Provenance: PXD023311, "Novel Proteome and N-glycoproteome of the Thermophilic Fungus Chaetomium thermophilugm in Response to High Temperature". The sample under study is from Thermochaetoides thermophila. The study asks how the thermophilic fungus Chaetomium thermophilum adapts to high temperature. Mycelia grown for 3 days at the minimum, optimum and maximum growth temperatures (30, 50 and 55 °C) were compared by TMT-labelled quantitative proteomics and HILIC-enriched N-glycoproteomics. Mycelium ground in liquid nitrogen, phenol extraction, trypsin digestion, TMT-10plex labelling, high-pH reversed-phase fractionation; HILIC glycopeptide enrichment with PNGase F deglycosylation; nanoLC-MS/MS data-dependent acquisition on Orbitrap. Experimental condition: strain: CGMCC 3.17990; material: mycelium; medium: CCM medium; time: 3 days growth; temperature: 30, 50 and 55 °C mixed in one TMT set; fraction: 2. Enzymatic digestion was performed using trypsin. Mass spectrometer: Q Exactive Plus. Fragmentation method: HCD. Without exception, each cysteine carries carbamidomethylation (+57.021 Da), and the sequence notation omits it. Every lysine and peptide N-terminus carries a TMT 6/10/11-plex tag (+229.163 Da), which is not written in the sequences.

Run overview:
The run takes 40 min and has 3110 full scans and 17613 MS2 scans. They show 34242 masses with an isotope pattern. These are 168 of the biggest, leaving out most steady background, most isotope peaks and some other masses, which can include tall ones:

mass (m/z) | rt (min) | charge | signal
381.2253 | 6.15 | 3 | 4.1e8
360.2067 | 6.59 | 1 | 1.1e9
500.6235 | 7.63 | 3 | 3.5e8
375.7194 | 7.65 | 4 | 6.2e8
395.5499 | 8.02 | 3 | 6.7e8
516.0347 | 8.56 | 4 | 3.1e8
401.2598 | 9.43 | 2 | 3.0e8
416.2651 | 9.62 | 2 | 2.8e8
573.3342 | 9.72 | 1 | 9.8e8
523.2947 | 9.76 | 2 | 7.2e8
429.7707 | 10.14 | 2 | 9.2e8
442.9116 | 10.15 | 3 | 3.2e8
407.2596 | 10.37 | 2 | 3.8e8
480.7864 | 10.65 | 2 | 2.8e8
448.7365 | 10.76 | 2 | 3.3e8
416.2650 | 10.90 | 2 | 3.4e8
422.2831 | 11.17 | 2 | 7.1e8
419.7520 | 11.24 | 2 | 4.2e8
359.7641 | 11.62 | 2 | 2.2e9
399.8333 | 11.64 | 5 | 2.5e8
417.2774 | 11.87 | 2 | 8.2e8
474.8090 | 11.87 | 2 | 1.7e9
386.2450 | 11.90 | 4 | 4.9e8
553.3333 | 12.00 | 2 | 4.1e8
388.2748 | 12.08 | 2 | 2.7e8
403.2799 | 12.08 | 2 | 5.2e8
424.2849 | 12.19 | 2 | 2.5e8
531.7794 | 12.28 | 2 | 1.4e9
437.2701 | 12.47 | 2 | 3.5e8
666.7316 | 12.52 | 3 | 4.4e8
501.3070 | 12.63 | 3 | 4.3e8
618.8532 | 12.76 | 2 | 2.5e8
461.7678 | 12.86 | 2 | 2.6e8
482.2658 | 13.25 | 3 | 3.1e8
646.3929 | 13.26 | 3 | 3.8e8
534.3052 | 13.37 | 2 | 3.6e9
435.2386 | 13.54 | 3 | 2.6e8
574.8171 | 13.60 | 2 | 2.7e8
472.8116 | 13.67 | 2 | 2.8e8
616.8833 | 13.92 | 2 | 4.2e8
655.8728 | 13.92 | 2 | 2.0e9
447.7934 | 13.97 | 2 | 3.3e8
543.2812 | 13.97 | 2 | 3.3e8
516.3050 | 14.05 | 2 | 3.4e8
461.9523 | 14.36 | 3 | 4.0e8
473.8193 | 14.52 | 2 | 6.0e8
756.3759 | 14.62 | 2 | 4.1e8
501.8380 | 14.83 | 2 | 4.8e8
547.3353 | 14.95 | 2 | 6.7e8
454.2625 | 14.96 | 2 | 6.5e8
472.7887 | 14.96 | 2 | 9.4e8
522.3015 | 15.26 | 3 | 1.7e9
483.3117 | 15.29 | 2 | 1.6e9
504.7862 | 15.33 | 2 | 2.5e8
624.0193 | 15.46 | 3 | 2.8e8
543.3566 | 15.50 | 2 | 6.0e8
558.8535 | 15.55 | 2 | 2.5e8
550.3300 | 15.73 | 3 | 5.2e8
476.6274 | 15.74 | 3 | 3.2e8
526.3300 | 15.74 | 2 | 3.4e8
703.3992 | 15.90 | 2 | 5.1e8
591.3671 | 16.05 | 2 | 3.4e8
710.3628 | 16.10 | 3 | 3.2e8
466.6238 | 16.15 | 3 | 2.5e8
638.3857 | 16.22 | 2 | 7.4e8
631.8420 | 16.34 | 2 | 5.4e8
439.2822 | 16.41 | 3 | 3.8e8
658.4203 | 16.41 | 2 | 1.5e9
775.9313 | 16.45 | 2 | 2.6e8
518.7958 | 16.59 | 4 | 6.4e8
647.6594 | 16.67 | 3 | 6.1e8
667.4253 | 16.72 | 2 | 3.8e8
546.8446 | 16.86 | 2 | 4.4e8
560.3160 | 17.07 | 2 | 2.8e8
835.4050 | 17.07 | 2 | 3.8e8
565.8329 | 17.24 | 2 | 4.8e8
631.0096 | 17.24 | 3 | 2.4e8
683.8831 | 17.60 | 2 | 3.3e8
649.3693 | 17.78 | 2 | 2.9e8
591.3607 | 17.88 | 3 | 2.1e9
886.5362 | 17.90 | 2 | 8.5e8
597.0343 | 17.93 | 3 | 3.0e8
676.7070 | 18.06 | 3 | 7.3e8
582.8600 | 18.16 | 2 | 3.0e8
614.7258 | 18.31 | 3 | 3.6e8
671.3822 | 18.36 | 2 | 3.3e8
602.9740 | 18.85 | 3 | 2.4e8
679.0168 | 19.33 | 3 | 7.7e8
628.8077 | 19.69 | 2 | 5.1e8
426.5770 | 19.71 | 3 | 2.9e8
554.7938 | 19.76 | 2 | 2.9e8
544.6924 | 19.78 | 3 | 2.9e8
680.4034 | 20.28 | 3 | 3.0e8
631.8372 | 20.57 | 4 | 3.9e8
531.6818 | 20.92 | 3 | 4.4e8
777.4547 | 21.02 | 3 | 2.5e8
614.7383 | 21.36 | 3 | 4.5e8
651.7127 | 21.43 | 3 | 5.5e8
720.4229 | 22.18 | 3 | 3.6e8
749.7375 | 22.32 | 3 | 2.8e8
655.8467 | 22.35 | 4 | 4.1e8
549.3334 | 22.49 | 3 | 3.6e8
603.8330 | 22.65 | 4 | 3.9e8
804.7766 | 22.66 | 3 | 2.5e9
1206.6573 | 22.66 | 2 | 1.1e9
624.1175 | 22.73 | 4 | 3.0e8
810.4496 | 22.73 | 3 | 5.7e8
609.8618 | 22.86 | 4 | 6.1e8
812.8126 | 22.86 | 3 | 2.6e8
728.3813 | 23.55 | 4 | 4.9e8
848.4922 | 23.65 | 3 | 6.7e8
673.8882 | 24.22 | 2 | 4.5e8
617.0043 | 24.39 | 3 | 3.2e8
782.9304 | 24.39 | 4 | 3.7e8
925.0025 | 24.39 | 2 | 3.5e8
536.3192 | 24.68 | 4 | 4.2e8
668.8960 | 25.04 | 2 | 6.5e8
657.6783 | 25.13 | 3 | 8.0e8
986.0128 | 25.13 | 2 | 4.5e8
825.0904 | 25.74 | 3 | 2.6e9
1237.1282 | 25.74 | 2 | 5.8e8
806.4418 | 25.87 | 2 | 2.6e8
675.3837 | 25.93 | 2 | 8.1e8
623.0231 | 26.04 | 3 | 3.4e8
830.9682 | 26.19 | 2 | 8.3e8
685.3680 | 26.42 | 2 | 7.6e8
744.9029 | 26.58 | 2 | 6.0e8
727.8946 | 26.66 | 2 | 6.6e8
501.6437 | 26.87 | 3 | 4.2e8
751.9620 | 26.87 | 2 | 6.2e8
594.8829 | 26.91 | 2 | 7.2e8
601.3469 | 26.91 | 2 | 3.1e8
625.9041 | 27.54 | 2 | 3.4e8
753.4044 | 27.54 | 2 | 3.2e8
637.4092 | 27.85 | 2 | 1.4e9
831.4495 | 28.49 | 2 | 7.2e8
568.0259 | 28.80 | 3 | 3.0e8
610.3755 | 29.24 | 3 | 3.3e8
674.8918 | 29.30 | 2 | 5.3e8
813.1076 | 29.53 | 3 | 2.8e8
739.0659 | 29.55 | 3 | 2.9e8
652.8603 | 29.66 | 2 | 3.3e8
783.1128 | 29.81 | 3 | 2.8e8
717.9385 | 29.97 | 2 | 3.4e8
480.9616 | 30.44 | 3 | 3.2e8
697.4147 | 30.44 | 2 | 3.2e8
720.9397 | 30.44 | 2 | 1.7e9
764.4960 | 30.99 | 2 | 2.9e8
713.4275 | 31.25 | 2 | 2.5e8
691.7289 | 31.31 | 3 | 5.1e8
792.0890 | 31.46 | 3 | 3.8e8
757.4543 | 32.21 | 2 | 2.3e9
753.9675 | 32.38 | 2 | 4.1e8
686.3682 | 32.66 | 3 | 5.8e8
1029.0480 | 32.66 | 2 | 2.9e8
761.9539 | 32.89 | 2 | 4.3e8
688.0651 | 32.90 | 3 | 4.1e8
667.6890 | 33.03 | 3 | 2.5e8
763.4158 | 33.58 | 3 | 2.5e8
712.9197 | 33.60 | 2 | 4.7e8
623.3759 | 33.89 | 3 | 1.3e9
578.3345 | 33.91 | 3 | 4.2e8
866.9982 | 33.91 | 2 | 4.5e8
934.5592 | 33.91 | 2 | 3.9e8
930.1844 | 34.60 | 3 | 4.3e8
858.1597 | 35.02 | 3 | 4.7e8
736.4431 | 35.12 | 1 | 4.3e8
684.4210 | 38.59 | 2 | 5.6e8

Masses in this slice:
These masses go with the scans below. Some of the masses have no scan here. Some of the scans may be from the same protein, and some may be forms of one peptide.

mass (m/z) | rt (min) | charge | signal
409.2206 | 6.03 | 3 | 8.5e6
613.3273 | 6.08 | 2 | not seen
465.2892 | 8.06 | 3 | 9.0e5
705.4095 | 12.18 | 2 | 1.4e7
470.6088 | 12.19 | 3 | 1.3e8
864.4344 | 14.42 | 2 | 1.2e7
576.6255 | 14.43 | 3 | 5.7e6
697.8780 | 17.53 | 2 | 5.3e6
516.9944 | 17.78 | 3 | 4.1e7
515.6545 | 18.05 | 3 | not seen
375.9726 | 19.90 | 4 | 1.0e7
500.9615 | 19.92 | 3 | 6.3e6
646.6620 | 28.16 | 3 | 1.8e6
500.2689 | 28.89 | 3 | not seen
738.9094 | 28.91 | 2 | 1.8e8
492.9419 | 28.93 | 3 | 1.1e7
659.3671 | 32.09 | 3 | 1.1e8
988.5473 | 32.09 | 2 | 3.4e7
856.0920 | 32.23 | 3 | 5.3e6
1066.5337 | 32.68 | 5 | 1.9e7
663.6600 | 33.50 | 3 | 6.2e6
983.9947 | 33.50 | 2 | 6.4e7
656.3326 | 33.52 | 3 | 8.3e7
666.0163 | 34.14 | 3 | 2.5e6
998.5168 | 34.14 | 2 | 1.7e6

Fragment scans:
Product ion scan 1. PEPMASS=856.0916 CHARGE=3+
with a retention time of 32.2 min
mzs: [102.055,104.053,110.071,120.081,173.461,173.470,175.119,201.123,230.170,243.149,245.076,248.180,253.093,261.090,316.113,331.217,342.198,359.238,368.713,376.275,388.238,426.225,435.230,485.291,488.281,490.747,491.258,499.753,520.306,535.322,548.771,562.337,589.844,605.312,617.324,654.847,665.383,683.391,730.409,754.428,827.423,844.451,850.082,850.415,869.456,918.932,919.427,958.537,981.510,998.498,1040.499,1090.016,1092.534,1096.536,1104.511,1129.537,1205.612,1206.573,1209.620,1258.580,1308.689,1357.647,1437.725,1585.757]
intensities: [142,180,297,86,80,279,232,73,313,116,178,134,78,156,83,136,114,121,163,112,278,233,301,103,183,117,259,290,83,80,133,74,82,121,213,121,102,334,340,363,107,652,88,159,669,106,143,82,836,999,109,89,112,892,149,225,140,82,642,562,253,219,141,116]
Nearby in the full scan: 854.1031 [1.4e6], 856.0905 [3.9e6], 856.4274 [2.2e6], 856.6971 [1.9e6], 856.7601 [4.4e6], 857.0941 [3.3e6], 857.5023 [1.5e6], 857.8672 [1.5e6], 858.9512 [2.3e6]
Ion assignments: 175.119 (y1 +R) | 359.238 (y3 +LA) | 488.281 (y4 +E) | 617.324 (y5 +E) | 730.409 (y6 +L) | 844.451 (y7 +N) | 981.510 (y8 +H) | 491.258 (y8^2) | 1096.536 (y9 +D) | 548.771 (y9^2) | 1209.620 (y10 +I) | 605.312 (y10^2) | 1308.689 (y11 +V) | 654.847 (y11^2) | 1437.725 (y12 +E) | 1090.016 (y19^2) | 331.217 (b1 +T) | 388.238 (b2 +G) | 485.291 (b3 +P) | 683.391 (b5 +PT) | 754.428 (b6 +A) | 869.456 (b7 +D) | 998.498 (b8 +E) | 1129.537 (b9 +M) | 1258.580 (b10 +E) | 1357.647 (b11 +V) | 1585.757 (b13 +ID) | 918.932 (b15^2 +HN) | 1104.511 (b18^2 +LEE) | 827.423 (y7-NH3) | 665.383 (b5-H2O) | 850.082 (precursor-H2O^3) | 850.415 (precursor-NH3^3) | 245.076 (int. DE) | 253.093 (int. DH) | 261.090 (int. EM) | 316.113 (int. ADE) | 102.055 (imm(E)) | 104.053 (imm(M)) | 110.071 (imm(H)) | 230.170 (cleaved tag) | 919.427 (b15^2 iso1)
Assignment: TGPPTADEMEVIDHNLEELAR (confidence 0.99)
Protein: Uncharacterized protein (CTHT_0041100, G0SA59, Chaetomium thermophilum)

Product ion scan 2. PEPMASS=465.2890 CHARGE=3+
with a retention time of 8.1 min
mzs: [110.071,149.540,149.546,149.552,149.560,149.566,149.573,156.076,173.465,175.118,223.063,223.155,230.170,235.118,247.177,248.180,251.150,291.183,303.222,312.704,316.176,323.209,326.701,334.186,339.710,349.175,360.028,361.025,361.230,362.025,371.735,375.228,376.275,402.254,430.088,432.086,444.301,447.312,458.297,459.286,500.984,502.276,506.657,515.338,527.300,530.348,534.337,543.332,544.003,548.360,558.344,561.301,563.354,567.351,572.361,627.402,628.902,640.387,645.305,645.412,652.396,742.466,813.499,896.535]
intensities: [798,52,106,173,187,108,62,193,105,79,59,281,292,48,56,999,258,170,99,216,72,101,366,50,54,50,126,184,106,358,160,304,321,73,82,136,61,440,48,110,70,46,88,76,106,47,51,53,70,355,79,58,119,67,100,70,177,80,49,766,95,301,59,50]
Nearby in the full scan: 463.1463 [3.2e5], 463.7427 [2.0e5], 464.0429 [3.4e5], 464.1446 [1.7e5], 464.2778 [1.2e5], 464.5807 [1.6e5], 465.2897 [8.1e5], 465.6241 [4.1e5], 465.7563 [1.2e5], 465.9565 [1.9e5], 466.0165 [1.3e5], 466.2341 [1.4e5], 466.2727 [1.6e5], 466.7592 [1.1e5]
Ion assignments: 376.275 (y1 +K) | 447.312 (y2 +A) | 548.360 (y3 +T) | 645.412 (y4 +P) | 323.209 (y4^2) | 742.466 (y5 +P) | 371.735 (y5^2) | 813.499 (y6 +A) | 291.183 (b3^2 +HLT) | 652.396 (b4 +A) | 326.701 (b4^2) | 375.228 (b5^2 +P) | 530.348 (y3-H2O) | 627.402 (y4-H2O) | 896.535 (y7-H2O) | 563.354 (b3-H2O) | 459.286 (precursor-H2O^3) | 110.071 (imm(H)) | 230.170 (cleaved tag)
Assignment: HLTAPPTAK (confidence 0.99)
Protein: Calnexin-like protein (CTHT_0053590, G0SBH4, Chaetomium thermophilum)

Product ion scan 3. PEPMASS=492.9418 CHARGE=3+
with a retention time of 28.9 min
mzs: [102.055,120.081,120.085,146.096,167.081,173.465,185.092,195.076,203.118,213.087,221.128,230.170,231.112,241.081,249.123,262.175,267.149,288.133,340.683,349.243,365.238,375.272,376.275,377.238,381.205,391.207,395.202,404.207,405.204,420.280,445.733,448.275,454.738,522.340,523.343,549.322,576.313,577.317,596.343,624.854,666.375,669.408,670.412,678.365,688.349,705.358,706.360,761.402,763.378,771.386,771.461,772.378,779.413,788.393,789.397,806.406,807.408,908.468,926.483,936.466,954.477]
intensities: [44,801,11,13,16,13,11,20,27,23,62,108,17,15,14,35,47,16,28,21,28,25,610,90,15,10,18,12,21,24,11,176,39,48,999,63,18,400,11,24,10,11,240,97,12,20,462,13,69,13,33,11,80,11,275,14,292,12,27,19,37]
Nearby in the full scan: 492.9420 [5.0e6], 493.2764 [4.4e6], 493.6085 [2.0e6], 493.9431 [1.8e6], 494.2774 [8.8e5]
Ion assignments: 376.275 (y1 +K) | 523.343 (y2 +F) | 262.175 (y2^2) | 670.412 (y3 +F) | 771.461 (y4 +T) | 377.238 (b1 +F) | 448.275 (b2 +A) | 577.317 (b3 +E) | 706.360 (b4 +E) | 807.408 (b5 +T) | 954.477 (b6 +F) | 688.349 (b4-H2O) | 789.397 (b5-H2O) | 936.466 (b6-H2O) | 349.243 (a1) | 420.280 (a2) | 549.322 (a3) | 678.365 (a4) | 779.413 (a5) | 926.483 (a6) | 221.128 (int. TF-CO) | 231.112 (int. TF-H2O) | 249.123 (int. TF) | 102.055 (imm(E)) | 120.081 (imm(F)) | 230.170 (cleaved tag)
Assignment: FAEETFFK (confidence 0.99)
Protein: Calnexin-like protein (CTHT_0053590, G0SBH4, Chaetomium thermophilum)

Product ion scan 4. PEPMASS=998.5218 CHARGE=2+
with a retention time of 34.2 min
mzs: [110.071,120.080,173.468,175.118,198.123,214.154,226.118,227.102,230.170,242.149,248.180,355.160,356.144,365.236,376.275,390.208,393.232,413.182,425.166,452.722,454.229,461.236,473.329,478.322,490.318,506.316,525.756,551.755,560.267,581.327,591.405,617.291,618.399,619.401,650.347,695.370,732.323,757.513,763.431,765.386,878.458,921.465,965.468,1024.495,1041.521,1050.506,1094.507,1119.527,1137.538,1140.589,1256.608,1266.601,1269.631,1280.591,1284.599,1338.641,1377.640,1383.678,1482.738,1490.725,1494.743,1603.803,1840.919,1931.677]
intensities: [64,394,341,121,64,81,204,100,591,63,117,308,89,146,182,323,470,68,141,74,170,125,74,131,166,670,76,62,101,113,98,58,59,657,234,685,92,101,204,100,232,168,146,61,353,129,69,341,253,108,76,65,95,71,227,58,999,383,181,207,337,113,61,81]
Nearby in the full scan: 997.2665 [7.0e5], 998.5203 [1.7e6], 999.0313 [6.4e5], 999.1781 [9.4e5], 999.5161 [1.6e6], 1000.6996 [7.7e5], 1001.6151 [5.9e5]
Ion assignments: 175.118 (y1 +R) | 390.208 (y3 +SQ) | 765.386 (y6 +FID) | 965.468 (y8 +AE) | 1094.507 (y9 +E) | 1280.591 (y10 +W) | 1377.640 (y11 +P) | 1490.725 (y12 +I) | 1603.803 (y13 +I) | 393.232 (b1 +Y) | 506.316 (b2 +I) | 619.401 (b3 +I) | 365.236 (a1) | 478.322 (a2) | 591.405 (a3) | 413.182 (int. PWE) | 461.236 (int. AEFI) | 120.080 (imm(F)) | 230.170 (cleaved tag)
Assignment: YIIPWEAEFIDSQR (confidence 0.99)
Protein: Putative pre-mRNA splicing factor (CTHT_0071250, G0SFL3, Chaetomium thermophilum)

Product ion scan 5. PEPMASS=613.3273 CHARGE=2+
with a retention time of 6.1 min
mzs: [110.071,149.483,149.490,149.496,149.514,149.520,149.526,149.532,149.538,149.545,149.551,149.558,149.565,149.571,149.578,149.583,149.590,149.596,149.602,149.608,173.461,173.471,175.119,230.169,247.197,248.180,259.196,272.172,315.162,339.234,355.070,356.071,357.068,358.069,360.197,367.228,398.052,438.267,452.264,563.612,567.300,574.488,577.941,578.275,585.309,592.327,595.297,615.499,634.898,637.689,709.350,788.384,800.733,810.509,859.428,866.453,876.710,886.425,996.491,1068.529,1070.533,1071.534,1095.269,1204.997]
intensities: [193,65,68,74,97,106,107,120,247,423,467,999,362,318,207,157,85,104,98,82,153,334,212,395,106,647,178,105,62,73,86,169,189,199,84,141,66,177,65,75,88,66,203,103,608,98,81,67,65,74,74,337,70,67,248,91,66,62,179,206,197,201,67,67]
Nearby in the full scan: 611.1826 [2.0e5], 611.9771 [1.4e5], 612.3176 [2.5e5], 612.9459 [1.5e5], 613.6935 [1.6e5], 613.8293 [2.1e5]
Ion assignments: 175.119 (y1 +R) | 360.197 (y3 +GQ) | 788.384 (y7) | 859.428 (y8 +A) | 367.228 (b1 +H) | 438.267 (b2 +A) | 866.453 (b6) | 339.234 (a1) | 110.071 (imm(H)) | 230.169 (cleaved tag)
Assignment: HAPTTEGQR (confidence 0.90)
Protein: Uncharacterized protein (CTHT_0061270, G0SF96, Chaetomium thermophilum)

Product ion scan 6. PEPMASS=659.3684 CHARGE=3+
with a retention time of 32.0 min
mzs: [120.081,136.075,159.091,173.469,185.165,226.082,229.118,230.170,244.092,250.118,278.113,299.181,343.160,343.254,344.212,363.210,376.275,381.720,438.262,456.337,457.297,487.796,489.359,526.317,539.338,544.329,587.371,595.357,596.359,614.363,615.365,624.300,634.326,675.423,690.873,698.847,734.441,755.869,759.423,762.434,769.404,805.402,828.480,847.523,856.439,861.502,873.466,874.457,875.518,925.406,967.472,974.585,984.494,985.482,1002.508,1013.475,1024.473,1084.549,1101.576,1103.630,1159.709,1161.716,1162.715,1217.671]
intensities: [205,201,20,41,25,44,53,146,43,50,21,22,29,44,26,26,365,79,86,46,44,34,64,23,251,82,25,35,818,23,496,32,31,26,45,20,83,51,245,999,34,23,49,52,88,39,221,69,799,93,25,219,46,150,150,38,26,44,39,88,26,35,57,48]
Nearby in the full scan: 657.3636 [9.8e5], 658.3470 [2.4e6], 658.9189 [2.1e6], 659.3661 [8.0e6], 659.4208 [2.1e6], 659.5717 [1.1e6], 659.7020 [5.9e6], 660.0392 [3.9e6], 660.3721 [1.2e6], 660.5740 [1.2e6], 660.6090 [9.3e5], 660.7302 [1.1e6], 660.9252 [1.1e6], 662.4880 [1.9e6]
Ion assignments: 376.275 (y1 +K) | 539.338 (y2 +Y) | 596.359 (y3 +G) | 759.423 (y4 +Y) | 873.466 (y5 +N) | 1002.508 (y6 +E) | 1101.576 (y7 +V) | 344.212 (b1 +N) | 457.297 (b2 +L) | 544.329 (b3 +S) | 615.365 (b4 +A) | 762.434 (b5 +F) | 875.518 (b6 +L) | 974.585 (b7 +V) | 1103.630 (b8 +E) | 1217.671 (b9 +N) | 856.439 (y5-NH3) | 984.494 (y6-H2O) | 985.482 (y6-NH3) | 1084.549 (y7-NH3) | 526.317 (b3-H2O) | 587.371 (a4) | 734.441 (a5) | 847.523 (a6) | 226.082 (int. EN-H2O) | 229.118 (int. VE) | 244.092 (int. EN) | 250.118 (int. NY-CO) | 278.113 (int. NY) | 343.160 (int. VEN) | 120.081 (imm(F)) | 136.075 (imm(Y)) | 230.170 (cleaved tag)
Assignment: NLSAFLVENYGYK (confidence 0.99)
Protein: Peptidase C14 caspase domain-containing protein (CTHT_0074520, G0SI51, Chaetomium thermophilum)

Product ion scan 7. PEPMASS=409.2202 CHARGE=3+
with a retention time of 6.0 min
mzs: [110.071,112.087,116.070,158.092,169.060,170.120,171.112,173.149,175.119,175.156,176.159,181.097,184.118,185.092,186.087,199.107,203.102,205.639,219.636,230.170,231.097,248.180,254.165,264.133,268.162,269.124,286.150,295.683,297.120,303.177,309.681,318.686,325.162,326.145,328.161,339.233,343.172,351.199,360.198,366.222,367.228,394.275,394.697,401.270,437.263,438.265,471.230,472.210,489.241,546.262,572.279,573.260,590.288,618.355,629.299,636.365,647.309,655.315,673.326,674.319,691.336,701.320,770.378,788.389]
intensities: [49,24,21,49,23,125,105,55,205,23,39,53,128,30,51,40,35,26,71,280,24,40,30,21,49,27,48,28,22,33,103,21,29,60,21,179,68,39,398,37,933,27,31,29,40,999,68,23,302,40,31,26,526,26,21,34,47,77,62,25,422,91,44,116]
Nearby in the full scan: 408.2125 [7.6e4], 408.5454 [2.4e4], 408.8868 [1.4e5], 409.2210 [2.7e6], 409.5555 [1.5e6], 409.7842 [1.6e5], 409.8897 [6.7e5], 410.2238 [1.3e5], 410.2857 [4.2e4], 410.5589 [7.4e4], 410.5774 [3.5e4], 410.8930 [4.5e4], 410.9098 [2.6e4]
Same neutral mass as scan 5, at another charge and at about the same time. Recurring here: that scan's b1, b2, y1, y3 and y7.
Ion assignments: 175.119 (y1 +R) | 303.177 (y2 +Q) | 360.198 (y3 +G) | 489.241 (y4 +E) | 590.288 (y5 +T) | 691.336 (y6 +T) | 788.389 (y7 +P) | 394.697 (y7^2) | 367.228 (b1 +H) | 184.118 (b1^2) | 438.265 (b2 +A) | 219.636 (b2^2) | 268.162 (b3^2 +P) | 636.365 (b4 +T) | 318.686 (b4^2) | 158.092 (y1-NH3) | 286.150 (y2-NH3) | 343.172 (y3-NH3) | 471.230 (y4-H2O) | 472.210 (y4-NH3) | 572.279 (y5-H2O) | 573.260 (y5-NH3) | 673.326 (y6-H2O) | 770.378 (y7-H2O) | 618.355 (b4-H2O) | 309.681 (b4-H2O^2) | 339.233 (a1) | 171.112 (int. PT-CO) | 181.097 (int. PT-H2O) | 185.092 (int. TT-H2O) | 186.087 (int. GQ) | 199.107 (int. PT) | 203.102 (int. TT) | 231.097 (int. TE) | 110.071 (imm(H)) | 112.087 (imm(R-NH3)) | 230.170 (cleaved tag)
Assignment: HAPTTEGQR (confidence 0.99)
Protein: Uncharacterized protein (CTHT_0061270, G0SF96, Chaetomium thermophilum)

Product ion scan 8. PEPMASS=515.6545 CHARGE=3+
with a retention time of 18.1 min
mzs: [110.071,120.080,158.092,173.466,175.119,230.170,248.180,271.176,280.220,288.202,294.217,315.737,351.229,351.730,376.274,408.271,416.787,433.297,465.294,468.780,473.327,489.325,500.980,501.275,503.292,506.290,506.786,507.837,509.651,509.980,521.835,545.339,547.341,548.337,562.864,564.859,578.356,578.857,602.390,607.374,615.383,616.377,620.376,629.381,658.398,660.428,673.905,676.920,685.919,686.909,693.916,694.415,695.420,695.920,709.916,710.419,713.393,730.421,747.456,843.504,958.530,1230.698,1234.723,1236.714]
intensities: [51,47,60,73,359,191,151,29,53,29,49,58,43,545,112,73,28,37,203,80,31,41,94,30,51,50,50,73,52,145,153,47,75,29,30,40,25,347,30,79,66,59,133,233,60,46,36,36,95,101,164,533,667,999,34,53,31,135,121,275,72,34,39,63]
Ion assignments: 175.119 (y1 +R) | 288.202 (y2 +L) | 503.292 (y4 +NT) | 616.377 (y5 +L) | 730.421 (y6 +N) | 843.504 (y7 +I) | 958.530 (y8 +D) | 294.217 (b1^2 +K) | 351.730 (b2^2 +D) | 408.271 (b3^2 +I) | 465.294 (b4^2 +N) | 521.835 (b5^2 +L) | 578.857 (b6^2 +N) | 629.381 (b7^2 +T) | 685.919 (b8^2 +L) | 158.092 (y1-NH3) | 271.176 (y2-NH3) | 713.393 (y6-NH3) | 620.376 (b7-H2O^2) | 676.920 (b8-H2O^2) | 509.651 (precursor-H2O^3) | 509.980 (precursor-NH3^3) | 230.170 (cleaved tag)
Assignment: KDINLNTLR (confidence 0.99)
Protein: Elongator complex protein 3 (CTHT_0068790, G0SH57, Chaetomium thermophilum)

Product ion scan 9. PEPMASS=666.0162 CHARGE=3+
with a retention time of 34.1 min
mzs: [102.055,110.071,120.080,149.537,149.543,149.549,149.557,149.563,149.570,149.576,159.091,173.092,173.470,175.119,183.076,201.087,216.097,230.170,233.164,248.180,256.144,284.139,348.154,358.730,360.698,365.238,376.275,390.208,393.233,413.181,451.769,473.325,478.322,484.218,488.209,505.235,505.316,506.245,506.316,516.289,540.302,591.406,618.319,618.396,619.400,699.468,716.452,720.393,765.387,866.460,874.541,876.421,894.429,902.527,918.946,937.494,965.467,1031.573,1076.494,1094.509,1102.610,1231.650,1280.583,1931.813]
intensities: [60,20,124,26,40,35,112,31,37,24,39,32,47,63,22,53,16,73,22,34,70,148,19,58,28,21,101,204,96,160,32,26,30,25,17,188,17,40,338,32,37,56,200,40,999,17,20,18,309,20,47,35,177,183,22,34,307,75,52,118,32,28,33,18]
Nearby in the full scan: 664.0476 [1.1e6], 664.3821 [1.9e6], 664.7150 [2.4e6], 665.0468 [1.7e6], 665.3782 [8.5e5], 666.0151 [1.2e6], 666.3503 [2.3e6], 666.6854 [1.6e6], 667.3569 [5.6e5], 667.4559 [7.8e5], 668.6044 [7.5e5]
The same neutral mass as scan 4, at another charge and at about the same time. Shared peaks include scan 4's b2, b3, y1, y3, y6, y8, y9 and y10.
Ion assignments: 175.119 (y1 +R) | 390.208 (y3 +SQ) | 505.235 (y4 +D) | 618.319 (y5 +I) | 765.387 (y6 +F) | 894.429 (y7 +E) | 965.467 (y8 +A) | 1094.509 (y9 +E) | 1280.583 (y10 +W) | 393.233 (b1 +Y) | 506.316 (b2 +I) | 619.400 (b3 +I) | 716.452 (b4 +P) | 902.527 (b5 +W) | 1031.573 (b6 +E) | 1102.610 (b7 +A) | 1231.650 (b8 +E) | 488.209 (y4-NH3) | 876.421 (y7-H2O) | 1076.494 (y9-H2O) | 365.238 (a1) | 478.322 (a2) | 591.406 (a3) | 874.541 (a5) | 173.092 (int. EA-CO) | 183.076 (int. EA-H2O) | 201.087 (int. EA) | 216.097 (int. SQ) | 256.144 (int. PW-CO) | 284.139 (int. PW) | 348.154 (int. AEF) | 413.181 (int. PWE) | 484.218 (int. PWEA) | 102.055 (imm(E)) | 120.080 (imm(F)) | 159.091 (imm(W)) | 230.170 (cleaved tag)
Assignment: YIIPWEAEFIDSQR (confidence 0.99)
Protein: Putative pre-mRNA splicing factor (CTHT_0071250, G0SFL3, Chaetomium thermophilum)

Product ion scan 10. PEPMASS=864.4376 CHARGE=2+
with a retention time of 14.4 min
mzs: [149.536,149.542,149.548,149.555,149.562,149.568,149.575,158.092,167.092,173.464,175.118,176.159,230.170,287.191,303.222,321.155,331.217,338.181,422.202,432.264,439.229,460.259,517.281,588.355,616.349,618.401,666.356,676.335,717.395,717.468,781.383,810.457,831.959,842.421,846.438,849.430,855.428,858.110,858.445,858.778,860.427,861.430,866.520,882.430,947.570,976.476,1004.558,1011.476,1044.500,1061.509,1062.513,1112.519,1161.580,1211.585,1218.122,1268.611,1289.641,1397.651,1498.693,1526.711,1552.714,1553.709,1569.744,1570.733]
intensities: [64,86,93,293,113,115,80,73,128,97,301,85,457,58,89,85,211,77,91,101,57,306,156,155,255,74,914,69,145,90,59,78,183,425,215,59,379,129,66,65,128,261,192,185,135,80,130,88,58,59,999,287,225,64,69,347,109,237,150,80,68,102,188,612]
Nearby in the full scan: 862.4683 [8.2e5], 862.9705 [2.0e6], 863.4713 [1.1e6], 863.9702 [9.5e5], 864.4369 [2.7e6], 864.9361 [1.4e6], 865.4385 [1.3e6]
Ion assignments: 175.118 (y1 +R) | 338.181 (y2 +Y) | 439.229 (y3 +T) | 666.356 (y5 +VQ) | 781.383 (y6 +D) | 882.430 (y7 +T) | 1011.476 (y8 +E) | 1112.519 (y9 +T) | 1211.585 (y10 +V) | 1268.611 (y11 +G) | 1397.651 (y12 +E) | 331.217 (b1 +T) | 460.259 (b2 +E) | 517.281 (b3 +G) | 616.349 (b4 +V) | 717.395 (b5 +T) | 846.438 (b6 +E) | 1062.513 (b8 +TD) | 1161.580 (b9 +V) | 1289.641 (b10 +Q) | 158.092 (y1-NH3) | 321.155 (y2-NH3) | 422.202 (y3-NH3) | 1044.500 (b8-H2O) | 303.222 (a1) | 432.264 (a2) | 588.355 (a4) | 855.428 (precursor-H2O^2) | 230.170 (cleaved tag)
Assignment: TEGVTETDVQTYR (confidence 0.99)
Protein: Lactoylglutathione lyase (CTHT_0043200, G0SAR3, Chaetomium thermophilum)

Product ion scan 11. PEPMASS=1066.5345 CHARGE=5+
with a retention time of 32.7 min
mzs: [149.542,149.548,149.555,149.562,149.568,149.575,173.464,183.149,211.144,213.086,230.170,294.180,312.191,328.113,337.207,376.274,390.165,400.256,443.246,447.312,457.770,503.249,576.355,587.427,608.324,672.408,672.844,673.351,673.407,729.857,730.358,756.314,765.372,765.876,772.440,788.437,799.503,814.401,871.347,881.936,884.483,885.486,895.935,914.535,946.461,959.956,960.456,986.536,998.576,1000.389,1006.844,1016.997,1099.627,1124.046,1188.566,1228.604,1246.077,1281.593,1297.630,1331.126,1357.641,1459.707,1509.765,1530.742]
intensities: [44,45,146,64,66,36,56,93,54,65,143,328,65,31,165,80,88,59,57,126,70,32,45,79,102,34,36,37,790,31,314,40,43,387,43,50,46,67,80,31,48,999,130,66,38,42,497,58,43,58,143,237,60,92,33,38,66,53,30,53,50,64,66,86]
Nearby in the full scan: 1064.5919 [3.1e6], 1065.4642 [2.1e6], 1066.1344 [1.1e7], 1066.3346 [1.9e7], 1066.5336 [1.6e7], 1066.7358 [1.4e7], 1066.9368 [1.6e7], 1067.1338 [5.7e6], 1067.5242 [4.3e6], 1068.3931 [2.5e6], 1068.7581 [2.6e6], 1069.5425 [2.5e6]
Ion assignments: 376.274 (y1 +K) | 447.312 (y2 +A) | 576.355 (y3 +E) | 673.407 (y4 +P) | 337.207 (y4^2) | 788.437 (y5 +D) | 885.486 (y6 +P) | 443.246 (y6^2) | 998.576 (y7 +I) | 1099.627 (y8 +T) | 587.427 (b1 +K) | 799.503 (b3 +PD) | 400.256 (b3^2) | 914.535 (b4 +D) | 457.770 (b4^2) | 608.324 (b6^2 +WD) | 672.844 (b7^2 +E) | 1459.707 (b8 +D) | 730.358 (b8^2) | 1530.742 (b9 +A) | 765.876 (b9^2) | 814.401 (b10^2 +P) | 895.935 (b11^2 +Y) | 960.456 (b12^2 +E) | 1016.997 (b13^2 +I) | 1124.046 (b15^2 +VD) | 1188.566 (b16^2 +E) | 1246.077 (b17^2 +D) | 1281.593 (b18^2 +A) | 1331.126 (b19^2 +V) | 1509.765 (b20^2 +K) | 1006.844 (b20^3) | 183.149 (int. PL-CO) | 211.144 (int. PL) | 213.086 (int. PD) | 294.180 (int. PLT-H2O) | 312.191 (int. PLT) | 328.113 (int. PDD) | 390.165 (int. PYE) | 503.249 (int. PYEI) | 756.314 (int. PDDWLE) | 230.170 (cleaved tag) | 673.351 (b7^2 iso1)
Assignment: KPDDWDEDAPYEIVDEDAVKPDDWLEDEPLTIPDPEAK via the M+2 peak (confidence 0.99)
Protein: Calnexin-like protein (CTHT_0053590, G0SBH4, Chaetomium thermophilum)

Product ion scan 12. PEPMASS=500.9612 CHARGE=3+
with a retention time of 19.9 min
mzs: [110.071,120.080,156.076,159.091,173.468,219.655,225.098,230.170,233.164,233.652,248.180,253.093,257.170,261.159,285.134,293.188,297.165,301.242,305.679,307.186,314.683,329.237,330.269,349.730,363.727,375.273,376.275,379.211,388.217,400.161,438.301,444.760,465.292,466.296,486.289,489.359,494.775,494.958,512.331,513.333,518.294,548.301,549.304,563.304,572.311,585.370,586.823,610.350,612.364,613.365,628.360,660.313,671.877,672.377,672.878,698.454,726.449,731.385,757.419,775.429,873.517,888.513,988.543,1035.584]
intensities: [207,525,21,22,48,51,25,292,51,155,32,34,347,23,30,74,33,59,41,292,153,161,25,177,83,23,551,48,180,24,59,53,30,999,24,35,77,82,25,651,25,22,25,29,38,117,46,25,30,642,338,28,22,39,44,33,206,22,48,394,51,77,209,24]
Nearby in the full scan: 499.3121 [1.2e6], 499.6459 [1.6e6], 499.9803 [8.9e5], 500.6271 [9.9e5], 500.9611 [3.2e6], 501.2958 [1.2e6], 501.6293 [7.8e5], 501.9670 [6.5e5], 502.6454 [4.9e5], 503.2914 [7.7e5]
Ion assignments: 376.275 (y1 +K) | 513.333 (y2 +H) | 257.170 (y2^2) | 628.360 (y3 +N[Deamidated]) | 314.683 (y3^2) | 775.429 (y4 +F) | 388.217 (y4^2) | 888.513 (y5 +I) | 444.760 (y5^2) | 1035.584 (y6 +F) | 518.294 (y6^2) | 586.823 (y7^2 +H) | 329.237 (b1 +V) | 466.296 (b2 +H) | 233.652 (b2^2) | 613.365 (b3 +F) | 307.186 (b3^2) | 726.449 (b4 +I) | 363.727 (b4^2) | 873.517 (b5 +F) | 988.543 (b6 +N[Deamidated]) | 494.775 (b6^2) | 563.304 (b7^2 +H) | 610.350 (y3-H2O) | 757.419 (y4-H2O) | 301.242 (a1) | 438.301 (a2) | 585.370 (a3) | 698.454 (a4) | 494.958 (precursor-H2O^3) | 225.098 (int. N[Deamidated]H-CO) | 233.164 (int. FI-CO) | 253.093 (int. N[Deamidated]H) | 261.159 (int. FI) | 285.134 (int. HF) | 400.161 (int. FN[Deamidated]H) | 110.071 (imm(H)) | 120.080 (imm(F)) | 230.170 (cleaved tag)
Assignment: VHFIFN[Deamidated]HK (confidence 0.99)
Protein: Calnexin-like protein (CTHT_0053590, G0SBH4, Chaetomium thermophilum)

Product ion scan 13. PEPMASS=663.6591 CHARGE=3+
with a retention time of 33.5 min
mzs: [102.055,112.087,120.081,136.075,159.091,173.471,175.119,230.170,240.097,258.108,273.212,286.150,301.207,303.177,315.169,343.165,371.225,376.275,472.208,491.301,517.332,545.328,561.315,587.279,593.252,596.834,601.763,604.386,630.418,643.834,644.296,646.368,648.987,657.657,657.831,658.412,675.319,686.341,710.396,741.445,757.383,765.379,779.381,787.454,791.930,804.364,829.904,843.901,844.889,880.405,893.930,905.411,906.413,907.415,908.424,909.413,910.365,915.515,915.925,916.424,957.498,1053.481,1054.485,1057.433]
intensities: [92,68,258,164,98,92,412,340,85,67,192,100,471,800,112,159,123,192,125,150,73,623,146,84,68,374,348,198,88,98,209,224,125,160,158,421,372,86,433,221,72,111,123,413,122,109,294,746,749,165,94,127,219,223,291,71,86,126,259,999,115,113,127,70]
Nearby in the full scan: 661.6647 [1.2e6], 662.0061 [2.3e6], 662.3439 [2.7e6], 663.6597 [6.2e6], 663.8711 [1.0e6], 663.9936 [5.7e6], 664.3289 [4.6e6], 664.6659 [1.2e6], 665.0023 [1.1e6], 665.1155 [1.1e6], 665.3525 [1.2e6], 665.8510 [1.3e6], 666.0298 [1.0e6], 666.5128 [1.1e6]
Ion assignments: no assignments
Assignment: none found

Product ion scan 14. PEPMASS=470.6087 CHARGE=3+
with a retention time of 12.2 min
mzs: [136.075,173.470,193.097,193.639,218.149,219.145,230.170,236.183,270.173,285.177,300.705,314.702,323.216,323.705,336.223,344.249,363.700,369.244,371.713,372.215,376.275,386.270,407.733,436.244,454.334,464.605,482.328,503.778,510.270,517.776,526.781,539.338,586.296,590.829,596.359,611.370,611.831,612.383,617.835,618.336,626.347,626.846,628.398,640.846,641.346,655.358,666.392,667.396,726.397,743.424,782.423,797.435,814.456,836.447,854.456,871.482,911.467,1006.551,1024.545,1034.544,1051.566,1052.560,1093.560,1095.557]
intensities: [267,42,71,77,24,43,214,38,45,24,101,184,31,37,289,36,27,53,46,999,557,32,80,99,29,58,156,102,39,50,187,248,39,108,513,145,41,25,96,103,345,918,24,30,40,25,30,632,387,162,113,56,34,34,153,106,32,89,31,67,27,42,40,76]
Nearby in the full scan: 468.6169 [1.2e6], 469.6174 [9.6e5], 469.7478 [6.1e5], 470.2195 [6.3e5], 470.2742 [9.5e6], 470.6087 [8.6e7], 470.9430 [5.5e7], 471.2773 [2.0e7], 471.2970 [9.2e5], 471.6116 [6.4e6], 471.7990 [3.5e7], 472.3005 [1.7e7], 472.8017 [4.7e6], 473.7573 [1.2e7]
Ion assignments: 376.275 (y1 +K) | 539.338 (y2 +Y) | 270.173 (y2^2) | 596.359 (y3 +G) | 667.396 (y4 +A) | 782.423 (y5 +D) | 911.467 (y6 +E) | 1024.545 (y7 +L) | 386.270 (b1 +R) | 193.639 (b1^2) | 628.398 (b3 +LE) | 314.702 (b3^2) | 743.424 (b4 +D) | 372.215 (b4^2) | 814.456 (b5 +A) | 407.733 (b5^2) | 871.482 (b6 +G) | 436.244 (b6^2) | 1034.544 (b7 +Y) | 517.776 (b7^2) | 503.778 (y7-H2O^2) | 482.328 (b2-NH3) | 611.370 (b3-NH3) | 726.397 (b4-NH3) | 363.700 (b4-NH3^2) | 797.435 (b5-NH3) | 854.456 (b6-NH3) | 1006.551 (a7) | 464.605 (precursor-H2O^3) | 136.075 (imm(Y)) | 230.170 (cleaved tag)
Assignment: RLEDAGYK (confidence 0.99)
Protein: Lactoylglutathione lyase (CTHT_0043200, G0SAR3, Chaetomium thermophilum)

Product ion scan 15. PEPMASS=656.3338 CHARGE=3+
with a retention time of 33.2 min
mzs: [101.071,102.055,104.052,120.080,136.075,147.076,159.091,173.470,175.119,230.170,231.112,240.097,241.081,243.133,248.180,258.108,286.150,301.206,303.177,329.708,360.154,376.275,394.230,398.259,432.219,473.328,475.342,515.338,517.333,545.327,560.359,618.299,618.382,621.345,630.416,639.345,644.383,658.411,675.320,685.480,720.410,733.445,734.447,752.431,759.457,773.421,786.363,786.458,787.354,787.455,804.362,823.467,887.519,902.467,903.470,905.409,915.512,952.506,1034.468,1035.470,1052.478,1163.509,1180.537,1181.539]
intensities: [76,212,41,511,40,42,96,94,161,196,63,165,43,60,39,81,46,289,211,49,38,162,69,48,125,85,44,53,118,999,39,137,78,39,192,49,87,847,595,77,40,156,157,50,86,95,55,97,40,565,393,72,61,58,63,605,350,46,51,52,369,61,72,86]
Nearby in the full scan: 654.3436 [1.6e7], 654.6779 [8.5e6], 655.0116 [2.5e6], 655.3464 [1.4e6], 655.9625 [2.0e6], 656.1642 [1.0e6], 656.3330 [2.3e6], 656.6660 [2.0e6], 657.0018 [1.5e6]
Ion assignments: 175.119 (y1 +R) | 303.177 (y2 +Q) | 432.219 (y3 +E) | 618.299 (y4 +W) | 675.320 (y5 +G) | 804.362 (y6 +E) | 905.409 (y7 +T) | 1052.478 (y8 +F) | 1180.537 (y9 +Q) | 301.206 (b1 +A) | 398.259 (b2 +P) | 545.327 (b3 +F) | 658.411 (b4 +I) | 787.455 (b5 +E) | 915.512 (b6 +Q) | 286.150 (y2-NH3) | 1034.468 (y8-H2O) | 1163.509 (y9-NH3) | 517.333 (a3) | 630.416 (a4) | 759.457 (a5) | 887.519 (a6) | 240.097 (int. EQ-H2O) | 243.133 (int. IE) | 258.108 (int. EQ) | 101.071 (imm(Q)) | 102.055 (imm(E)) | 120.080 (imm(F)) | 159.091 (imm(W)) | 230.170 (cleaved tag) | 1035.470 (y8-H2O iso1) | 1181.539 (y9 iso1)
Assignment: APFIEQFTEGWEQR (confidence 0.99)
Protein: Calnexin-like protein (CTHT_0053590, G0SBH4, Chaetomium thermophilum)

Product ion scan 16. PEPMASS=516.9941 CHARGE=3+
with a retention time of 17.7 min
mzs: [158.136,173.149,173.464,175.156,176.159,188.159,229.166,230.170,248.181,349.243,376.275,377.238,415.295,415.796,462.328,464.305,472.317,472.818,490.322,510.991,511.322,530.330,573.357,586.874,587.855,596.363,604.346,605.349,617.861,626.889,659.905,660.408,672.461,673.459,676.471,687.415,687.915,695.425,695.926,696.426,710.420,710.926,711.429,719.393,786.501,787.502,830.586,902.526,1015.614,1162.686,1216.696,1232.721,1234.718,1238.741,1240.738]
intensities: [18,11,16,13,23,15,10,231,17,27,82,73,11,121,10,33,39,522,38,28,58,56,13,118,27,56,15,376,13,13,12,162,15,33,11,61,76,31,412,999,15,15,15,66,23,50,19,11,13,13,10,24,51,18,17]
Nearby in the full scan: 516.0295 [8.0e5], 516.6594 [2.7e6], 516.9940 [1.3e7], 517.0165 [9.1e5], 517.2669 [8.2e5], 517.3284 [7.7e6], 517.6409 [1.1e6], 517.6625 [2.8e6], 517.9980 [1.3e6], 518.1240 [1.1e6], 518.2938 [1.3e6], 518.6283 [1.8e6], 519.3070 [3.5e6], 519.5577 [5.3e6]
Ion assignments: 376.275 (y1 +K) | 830.586 (y3 +PK) | 415.796 (y3^2) | 472.818 (y4^2 +N) | 530.330 (y5^2 +D) | 586.874 (y6^2 +L) | 377.238 (b1 +F) | 490.322 (b2 +L) | 605.349 (b3 +D) | 719.393 (b4 +N) | 464.305 (y4-NH3^2) | 349.243 (a1) | 462.328 (a2) | 510.991 (precursor-H2O^3) | 511.322 (precursor-NH3^3) | 230.170 (cleaved tag)
Assignment: FLDNPKK (confidence 0.99)
Protein: Calnexin-like protein (CTHT_0053590, G0SBH4, Chaetomium thermophilum)

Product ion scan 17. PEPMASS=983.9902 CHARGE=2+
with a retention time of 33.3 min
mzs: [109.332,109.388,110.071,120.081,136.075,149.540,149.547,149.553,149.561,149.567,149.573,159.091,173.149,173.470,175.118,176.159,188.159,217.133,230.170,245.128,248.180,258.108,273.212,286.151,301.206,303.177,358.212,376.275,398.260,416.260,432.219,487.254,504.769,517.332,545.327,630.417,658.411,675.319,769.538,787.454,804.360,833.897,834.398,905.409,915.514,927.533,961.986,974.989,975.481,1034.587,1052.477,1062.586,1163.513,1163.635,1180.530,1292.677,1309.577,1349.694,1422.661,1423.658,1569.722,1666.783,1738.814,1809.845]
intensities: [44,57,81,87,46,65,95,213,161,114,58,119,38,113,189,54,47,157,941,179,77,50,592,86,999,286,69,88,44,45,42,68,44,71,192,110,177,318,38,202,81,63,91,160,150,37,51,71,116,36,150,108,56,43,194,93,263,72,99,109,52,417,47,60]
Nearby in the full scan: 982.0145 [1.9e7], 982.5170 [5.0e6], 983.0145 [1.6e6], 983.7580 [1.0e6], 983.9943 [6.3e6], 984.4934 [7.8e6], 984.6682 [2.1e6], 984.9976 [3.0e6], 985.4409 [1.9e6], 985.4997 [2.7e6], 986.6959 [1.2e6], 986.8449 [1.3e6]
Same neutral mass as scan 15, at another charge and at about the same time. Shared peaks include scan 15's y1, y2, y3, y5, y6, y7, y8 and y9.
Ion assignments: 175.118 (y1 +R) | 303.177 (y2 +Q) | 432.219 (y3 +E) | 675.319 (y5 +GW) | 804.360 (y6 +E) | 905.409 (y7 +T) | 1052.477 (y8 +F) | 1180.530 (y9 +Q) | 1309.577 (y10 +E) | 1422.661 (y11 +I) | 1569.722 (y12 +F) | 1666.783 (y13 +P) | 833.897 (y13^2) | 301.206 (b1 +A) | 398.260 (b2 +P) | 545.327 (b3 +F) | 658.411 (b4 +I) | 787.454 (b5 +E) | 915.514 (b6 +Q) | 1062.586 (b7 +F) | 1163.635 (b8 +T) | 1292.677 (b9 +E) | 1349.694 (b10 +G) | 286.151 (y2-NH3) | 1163.513 (y9-NH3) | 273.212 (a1) | 517.332 (a3) | 630.417 (a4) | 1034.587 (a7) | 974.989 (precursor-H2O^2) | 975.481 (precursor-NH3^2) | 217.133 (int. PF-CO) | 245.128 (int. PF) | 258.108 (int. EQ) | 358.212 (int. PFI) | 487.254 (int. PFIE) | 120.081 (imm(F)) | 159.091 (imm(W)) | 230.170 (cleaved tag) | 834.398 (y13^2 iso1) | 1423.658 (y11 iso1)
Assignment: APFIEQFTEGWEQR (confidence 0.99)
Protein: Calnexin-like protein (CTHT_0053590, G0SBH4, Chaetomium thermophilum)

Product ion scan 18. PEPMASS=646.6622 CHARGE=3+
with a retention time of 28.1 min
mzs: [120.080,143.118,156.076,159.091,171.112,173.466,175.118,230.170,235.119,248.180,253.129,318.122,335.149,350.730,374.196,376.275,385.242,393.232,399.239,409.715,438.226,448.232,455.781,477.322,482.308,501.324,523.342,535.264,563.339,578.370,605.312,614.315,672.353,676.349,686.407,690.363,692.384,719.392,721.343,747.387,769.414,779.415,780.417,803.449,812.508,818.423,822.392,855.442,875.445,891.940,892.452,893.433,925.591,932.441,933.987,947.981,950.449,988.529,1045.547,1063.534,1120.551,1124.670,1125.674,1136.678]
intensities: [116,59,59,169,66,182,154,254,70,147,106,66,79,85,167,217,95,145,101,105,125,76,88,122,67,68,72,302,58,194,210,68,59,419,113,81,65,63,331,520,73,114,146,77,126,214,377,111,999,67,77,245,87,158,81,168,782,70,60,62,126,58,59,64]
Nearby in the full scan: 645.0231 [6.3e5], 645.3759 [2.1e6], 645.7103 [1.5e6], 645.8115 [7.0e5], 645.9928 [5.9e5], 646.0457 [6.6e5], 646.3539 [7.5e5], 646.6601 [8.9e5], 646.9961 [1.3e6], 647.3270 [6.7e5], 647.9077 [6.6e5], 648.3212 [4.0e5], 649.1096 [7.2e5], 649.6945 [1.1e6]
Ion assignments: 175.118 (y1 +R) | 335.149 (y2 +C) | 448.232 (y3 +L) | 535.264 (y4 +S) | 721.343 (y5 +W) | 822.392 (y6 +T) | 893.433 (y7 +A) | 950.449 (y8 +G) | 1063.534 (y9 +L) | 1120.551 (y10 +G) | 393.232 (b1 +Y) | 605.312 (b3 +PD) | 676.349 (b4 +A) | 747.387 (b5 +A) | 818.423 (b6 +A) | 875.445 (b7 +G) | 988.529 (b8 +L) | 1045.547 (b9 +G) | 318.122 (y2-NH3) | 932.441 (y8-H2O) | 719.392 (a5) | 143.118 (int. GL-CO) | 171.112 (int. GL) | 159.091 (imm(W)) | 230.170 (cleaved tag)
Assignment: YPDAAAGLGATWSLCR (confidence 0.99)
Protein: Glutathione S-transferase-like protein (CTHT_0066360, G0SGH6, Chaetomium thermophilum)

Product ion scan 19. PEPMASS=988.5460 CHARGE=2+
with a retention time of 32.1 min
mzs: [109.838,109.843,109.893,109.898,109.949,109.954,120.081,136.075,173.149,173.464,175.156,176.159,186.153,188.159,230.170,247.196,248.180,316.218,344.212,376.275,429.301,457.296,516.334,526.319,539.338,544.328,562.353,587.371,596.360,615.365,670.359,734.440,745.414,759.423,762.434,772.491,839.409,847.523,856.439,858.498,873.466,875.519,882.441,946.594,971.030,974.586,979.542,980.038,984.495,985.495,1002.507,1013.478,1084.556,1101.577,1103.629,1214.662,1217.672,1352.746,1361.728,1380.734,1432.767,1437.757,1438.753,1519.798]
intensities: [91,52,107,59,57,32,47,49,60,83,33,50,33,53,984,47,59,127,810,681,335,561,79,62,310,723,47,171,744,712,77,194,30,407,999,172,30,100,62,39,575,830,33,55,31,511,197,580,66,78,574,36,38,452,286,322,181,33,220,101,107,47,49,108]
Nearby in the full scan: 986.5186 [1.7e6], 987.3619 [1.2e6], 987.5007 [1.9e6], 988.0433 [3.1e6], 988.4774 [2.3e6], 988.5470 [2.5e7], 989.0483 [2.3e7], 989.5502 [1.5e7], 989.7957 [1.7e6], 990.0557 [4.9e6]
The same neutral mass as scan 6, at another charge and at about the same time. The peaks in common include scan 6's b9, y1, y2, y3, y4, y5, y6 and y7.
Ion assignments: 376.275 (y1 +K) | 539.338 (y2 +Y) | 596.360 (y3 +G) | 759.423 (y4 +Y) | 873.466 (y5 +N) | 1002.507 (y6 +E) | 1101.577 (y7 +V) | 1214.662 (y8 +L) | 1361.728 (y9 +F) | 1432.767 (y10 +A) | 1519.798 (y11 +S) | 344.212 (b1 +N) | 457.296 (b2 +L) | 544.328 (b3 +S) | 615.365 (b4 +A) | 762.434 (b5 +F) | 875.519 (b6 +L) | 974.586 (b7 +V) | 1103.629 (b8 +E) | 1217.672 (b9 +N) | 1380.734 (b10 +Y) | 1437.757 (b11 +G) | 856.439 (y5-NH3) | 984.495 (y6-H2O) | 1084.556 (y7-NH3) | 526.319 (b3-H2O) | 745.414 (b5-NH3) | 858.498 (b6-NH3) | 316.218 (a1) | 429.301 (a2) | 516.334 (a3) | 587.371 (a4) | 734.440 (a5) | 847.523 (a6) | 946.594 (a7) | 1352.746 (a10) | 979.542 (precursor-H2O^2) | 980.038 (precursor-NH3^2) | 120.081 (imm(F)) | 136.075 (imm(Y)) | 230.170 (cleaved tag) | 985.495 (y6-H2O iso1) | 1438.753 (b11 iso1)
Assignment: NLSAFLVENYGYK (confidence 0.99)
Protein: Peptidase C14 caspase domain-containing protein (CTHT_0074520, G0SI51, Chaetomium thermophilum)

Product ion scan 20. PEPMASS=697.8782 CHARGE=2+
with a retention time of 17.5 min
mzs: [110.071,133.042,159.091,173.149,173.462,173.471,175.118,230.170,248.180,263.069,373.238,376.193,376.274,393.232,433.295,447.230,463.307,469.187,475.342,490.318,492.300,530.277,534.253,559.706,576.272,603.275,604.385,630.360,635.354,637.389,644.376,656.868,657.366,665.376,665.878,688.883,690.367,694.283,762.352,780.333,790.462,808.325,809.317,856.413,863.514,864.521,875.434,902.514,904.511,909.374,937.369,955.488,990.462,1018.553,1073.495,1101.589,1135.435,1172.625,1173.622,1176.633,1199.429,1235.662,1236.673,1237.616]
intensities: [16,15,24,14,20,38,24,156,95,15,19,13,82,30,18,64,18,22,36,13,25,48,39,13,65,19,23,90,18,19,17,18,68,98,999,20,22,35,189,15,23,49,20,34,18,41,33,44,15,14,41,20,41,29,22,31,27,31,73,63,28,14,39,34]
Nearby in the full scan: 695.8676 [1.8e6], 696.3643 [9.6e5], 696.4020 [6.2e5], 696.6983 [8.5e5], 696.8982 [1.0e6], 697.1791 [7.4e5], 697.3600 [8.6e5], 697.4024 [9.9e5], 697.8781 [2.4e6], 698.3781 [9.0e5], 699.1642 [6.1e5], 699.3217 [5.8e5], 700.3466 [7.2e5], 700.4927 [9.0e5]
Ion assignments: 376.274 (y1 +K) | 475.342 (y2 +V) | 604.385 (y3 +E) | 790.462 (y4 +W) | 904.511 (y5 +N) | 1018.553 (y6 +N) | 856.413 (b5-CH4SO) | 665.878 (precursor-CH4SO^2) | 159.091 (imm(W)) | 230.170 (cleaved tag)
Assignment: M[Oxidation]NNWEVK (confidence 0.90)
Protein: Chitin synthase export chaperone (CTHT_0072160, G0SFU4, Chaetomium thermophilum)

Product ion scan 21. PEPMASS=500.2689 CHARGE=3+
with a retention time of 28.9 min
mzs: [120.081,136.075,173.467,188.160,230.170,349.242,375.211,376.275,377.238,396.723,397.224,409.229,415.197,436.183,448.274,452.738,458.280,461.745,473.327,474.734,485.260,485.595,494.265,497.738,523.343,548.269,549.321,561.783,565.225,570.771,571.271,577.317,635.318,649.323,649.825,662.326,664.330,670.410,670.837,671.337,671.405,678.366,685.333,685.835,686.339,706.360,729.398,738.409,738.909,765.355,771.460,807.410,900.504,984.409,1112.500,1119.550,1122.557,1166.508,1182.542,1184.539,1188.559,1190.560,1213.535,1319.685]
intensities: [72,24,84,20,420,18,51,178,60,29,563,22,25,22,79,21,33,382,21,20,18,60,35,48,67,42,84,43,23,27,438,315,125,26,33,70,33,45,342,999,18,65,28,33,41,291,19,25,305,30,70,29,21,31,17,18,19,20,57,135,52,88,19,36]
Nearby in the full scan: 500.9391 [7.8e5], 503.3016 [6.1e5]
Compared with scan 3, the neutral mass is about 21.98 Da heavier. The peaks in common include that scan's b1, b2, b3, y1, y2, y3 and y4.
Ion assignments: 376.275 (y1 +K) | 523.343 (y2 +F) | 670.410 (y3 +F) | 771.460 (y4 +T) | 461.745 (y5^2 +E[Cation:Na]) | 1122.557 (y7 +AE) | 561.783 (y7^2) | 377.238 (b1 +F) | 448.274 (b2 +A) | 577.317 (b3 +E) | 452.738 (y5-H2O^2) | 349.242 (a1) | 549.321 (a3) | 494.265 (precursor-H2O^3) | 120.081 (imm(F)) | 230.170 (cleaved tag)
Assignment: FAEETFFK plus a sodium ion in place of a proton (+21.982 Da), site not determined (confidence 0.90)
Protein: Calnexin-like protein (CTHT_0053590, G0SBH4, Chaetomium thermophilum)

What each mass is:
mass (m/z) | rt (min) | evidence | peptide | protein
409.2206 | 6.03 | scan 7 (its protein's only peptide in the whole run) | HAPTTEGQR | Uncharacterized protein (G0SF96) (rests on one peptide)
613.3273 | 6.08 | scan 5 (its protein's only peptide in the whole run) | HAPTTEGQR | Uncharacterized protein (G0SF96) (rests on one peptide)
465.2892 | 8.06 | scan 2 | HLTAPPTAK | Calnexin-like protein (G0SBH4)
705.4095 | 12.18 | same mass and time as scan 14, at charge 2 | RLEDAGYK | Lactoylglutathione lyase (G0SAR3)
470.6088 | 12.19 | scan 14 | RLEDAGYK | Lactoylglutathione lyase (G0SAR3)
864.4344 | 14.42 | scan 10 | TEGVTETDVQTYR | Lactoylglutathione lyase (G0SAR3)
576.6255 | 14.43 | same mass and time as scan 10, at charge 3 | TEGVTETDVQTYR | Lactoylglutathione lyase (G0SAR3)
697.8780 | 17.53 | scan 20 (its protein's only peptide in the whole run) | M[Oxidation]NNWEVK | Chitin synthase export chaperone (G0SFU4) (rests on one peptide)
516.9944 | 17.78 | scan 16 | FLDNPKK | Calnexin-like protein (G0SBH4)
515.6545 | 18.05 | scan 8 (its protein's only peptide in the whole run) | KDINLNTLR | Elongator complex protein 3 (G0SH57) (rests on one peptide)
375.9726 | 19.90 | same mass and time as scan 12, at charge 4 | VHFIFN[Deamidated]HK | Calnexin-like protein (G0SBH4)
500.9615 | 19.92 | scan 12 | VHFIFN[Deamidated]HK | Calnexin-like protein (G0SBH4)
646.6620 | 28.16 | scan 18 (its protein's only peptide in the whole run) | YPDAAAGLGATWSLCR | Glutathione S-transferase-like protein (G0SGH6) (rests on one peptide)
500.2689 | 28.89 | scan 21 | FAEETFFK with a sodium ion in place of a proton (+21.982 Da); the site is not settled | Calnexin-like protein (G0SBH4)
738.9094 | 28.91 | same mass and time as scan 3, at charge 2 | FAEETFFK | Calnexin-like protein (G0SBH4)
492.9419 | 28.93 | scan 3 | FAEETFFK | Calnexin-like protein (G0SBH4)
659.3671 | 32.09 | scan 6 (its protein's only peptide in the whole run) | NLSAFLVENYGYK | Peptidase C14 caspase domain-containing protein (G0SI51) (rests on one peptide)
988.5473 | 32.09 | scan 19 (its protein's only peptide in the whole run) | NLSAFLVENYGYK | Peptidase C14 caspase domain-containing protein (G0SI51) (rests on one peptide)
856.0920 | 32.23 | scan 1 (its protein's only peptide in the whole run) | TGPPTADEMEVIDHNLEELAR | Uncharacterized protein (G0SA59) (rests on one peptide)
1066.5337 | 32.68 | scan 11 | KPDDWDEDAPYEIVDEDAVKPDDWLEDEPLTIPDPEAK via the M+2 peak | Calnexin-like protein (G0SBH4)
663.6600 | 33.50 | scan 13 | unlabelled | -
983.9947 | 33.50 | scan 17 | APFIEQFTEGWEQR | Calnexin-like protein (G0SBH4)
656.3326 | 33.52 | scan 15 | APFIEQFTEGWEQR | Calnexin-like protein (G0SBH4)
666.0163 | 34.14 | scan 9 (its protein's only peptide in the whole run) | YIIPWEAEFIDSQR | Putative pre-mRNA splicing factor (G0SFL3) (rests on one peptide)
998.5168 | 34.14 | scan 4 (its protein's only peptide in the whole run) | YIIPWEAEFIDSQR | Putative pre-mRNA splicing factor (G0SFL3) (rests on one peptide)

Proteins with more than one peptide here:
- Scans 2, 3, 11, 12, 15, 16, 17 and 21: 6 peptides of Calnexin-like protein (CTHT_0053590, G0SBH4, Chaetomium thermophilum). These scans cover residues 60-73, 193-200, 211-219, 289-326, 439-446 and 474-480 of its 575 residues.
- Scans 10 and 14: 2 peptides of Lactoylglutathione lyase (CTHT_0043200, G0SAR3, Chaetomium thermophilum). These scans cover residues 116-123 and 158-170 of its 325 residues.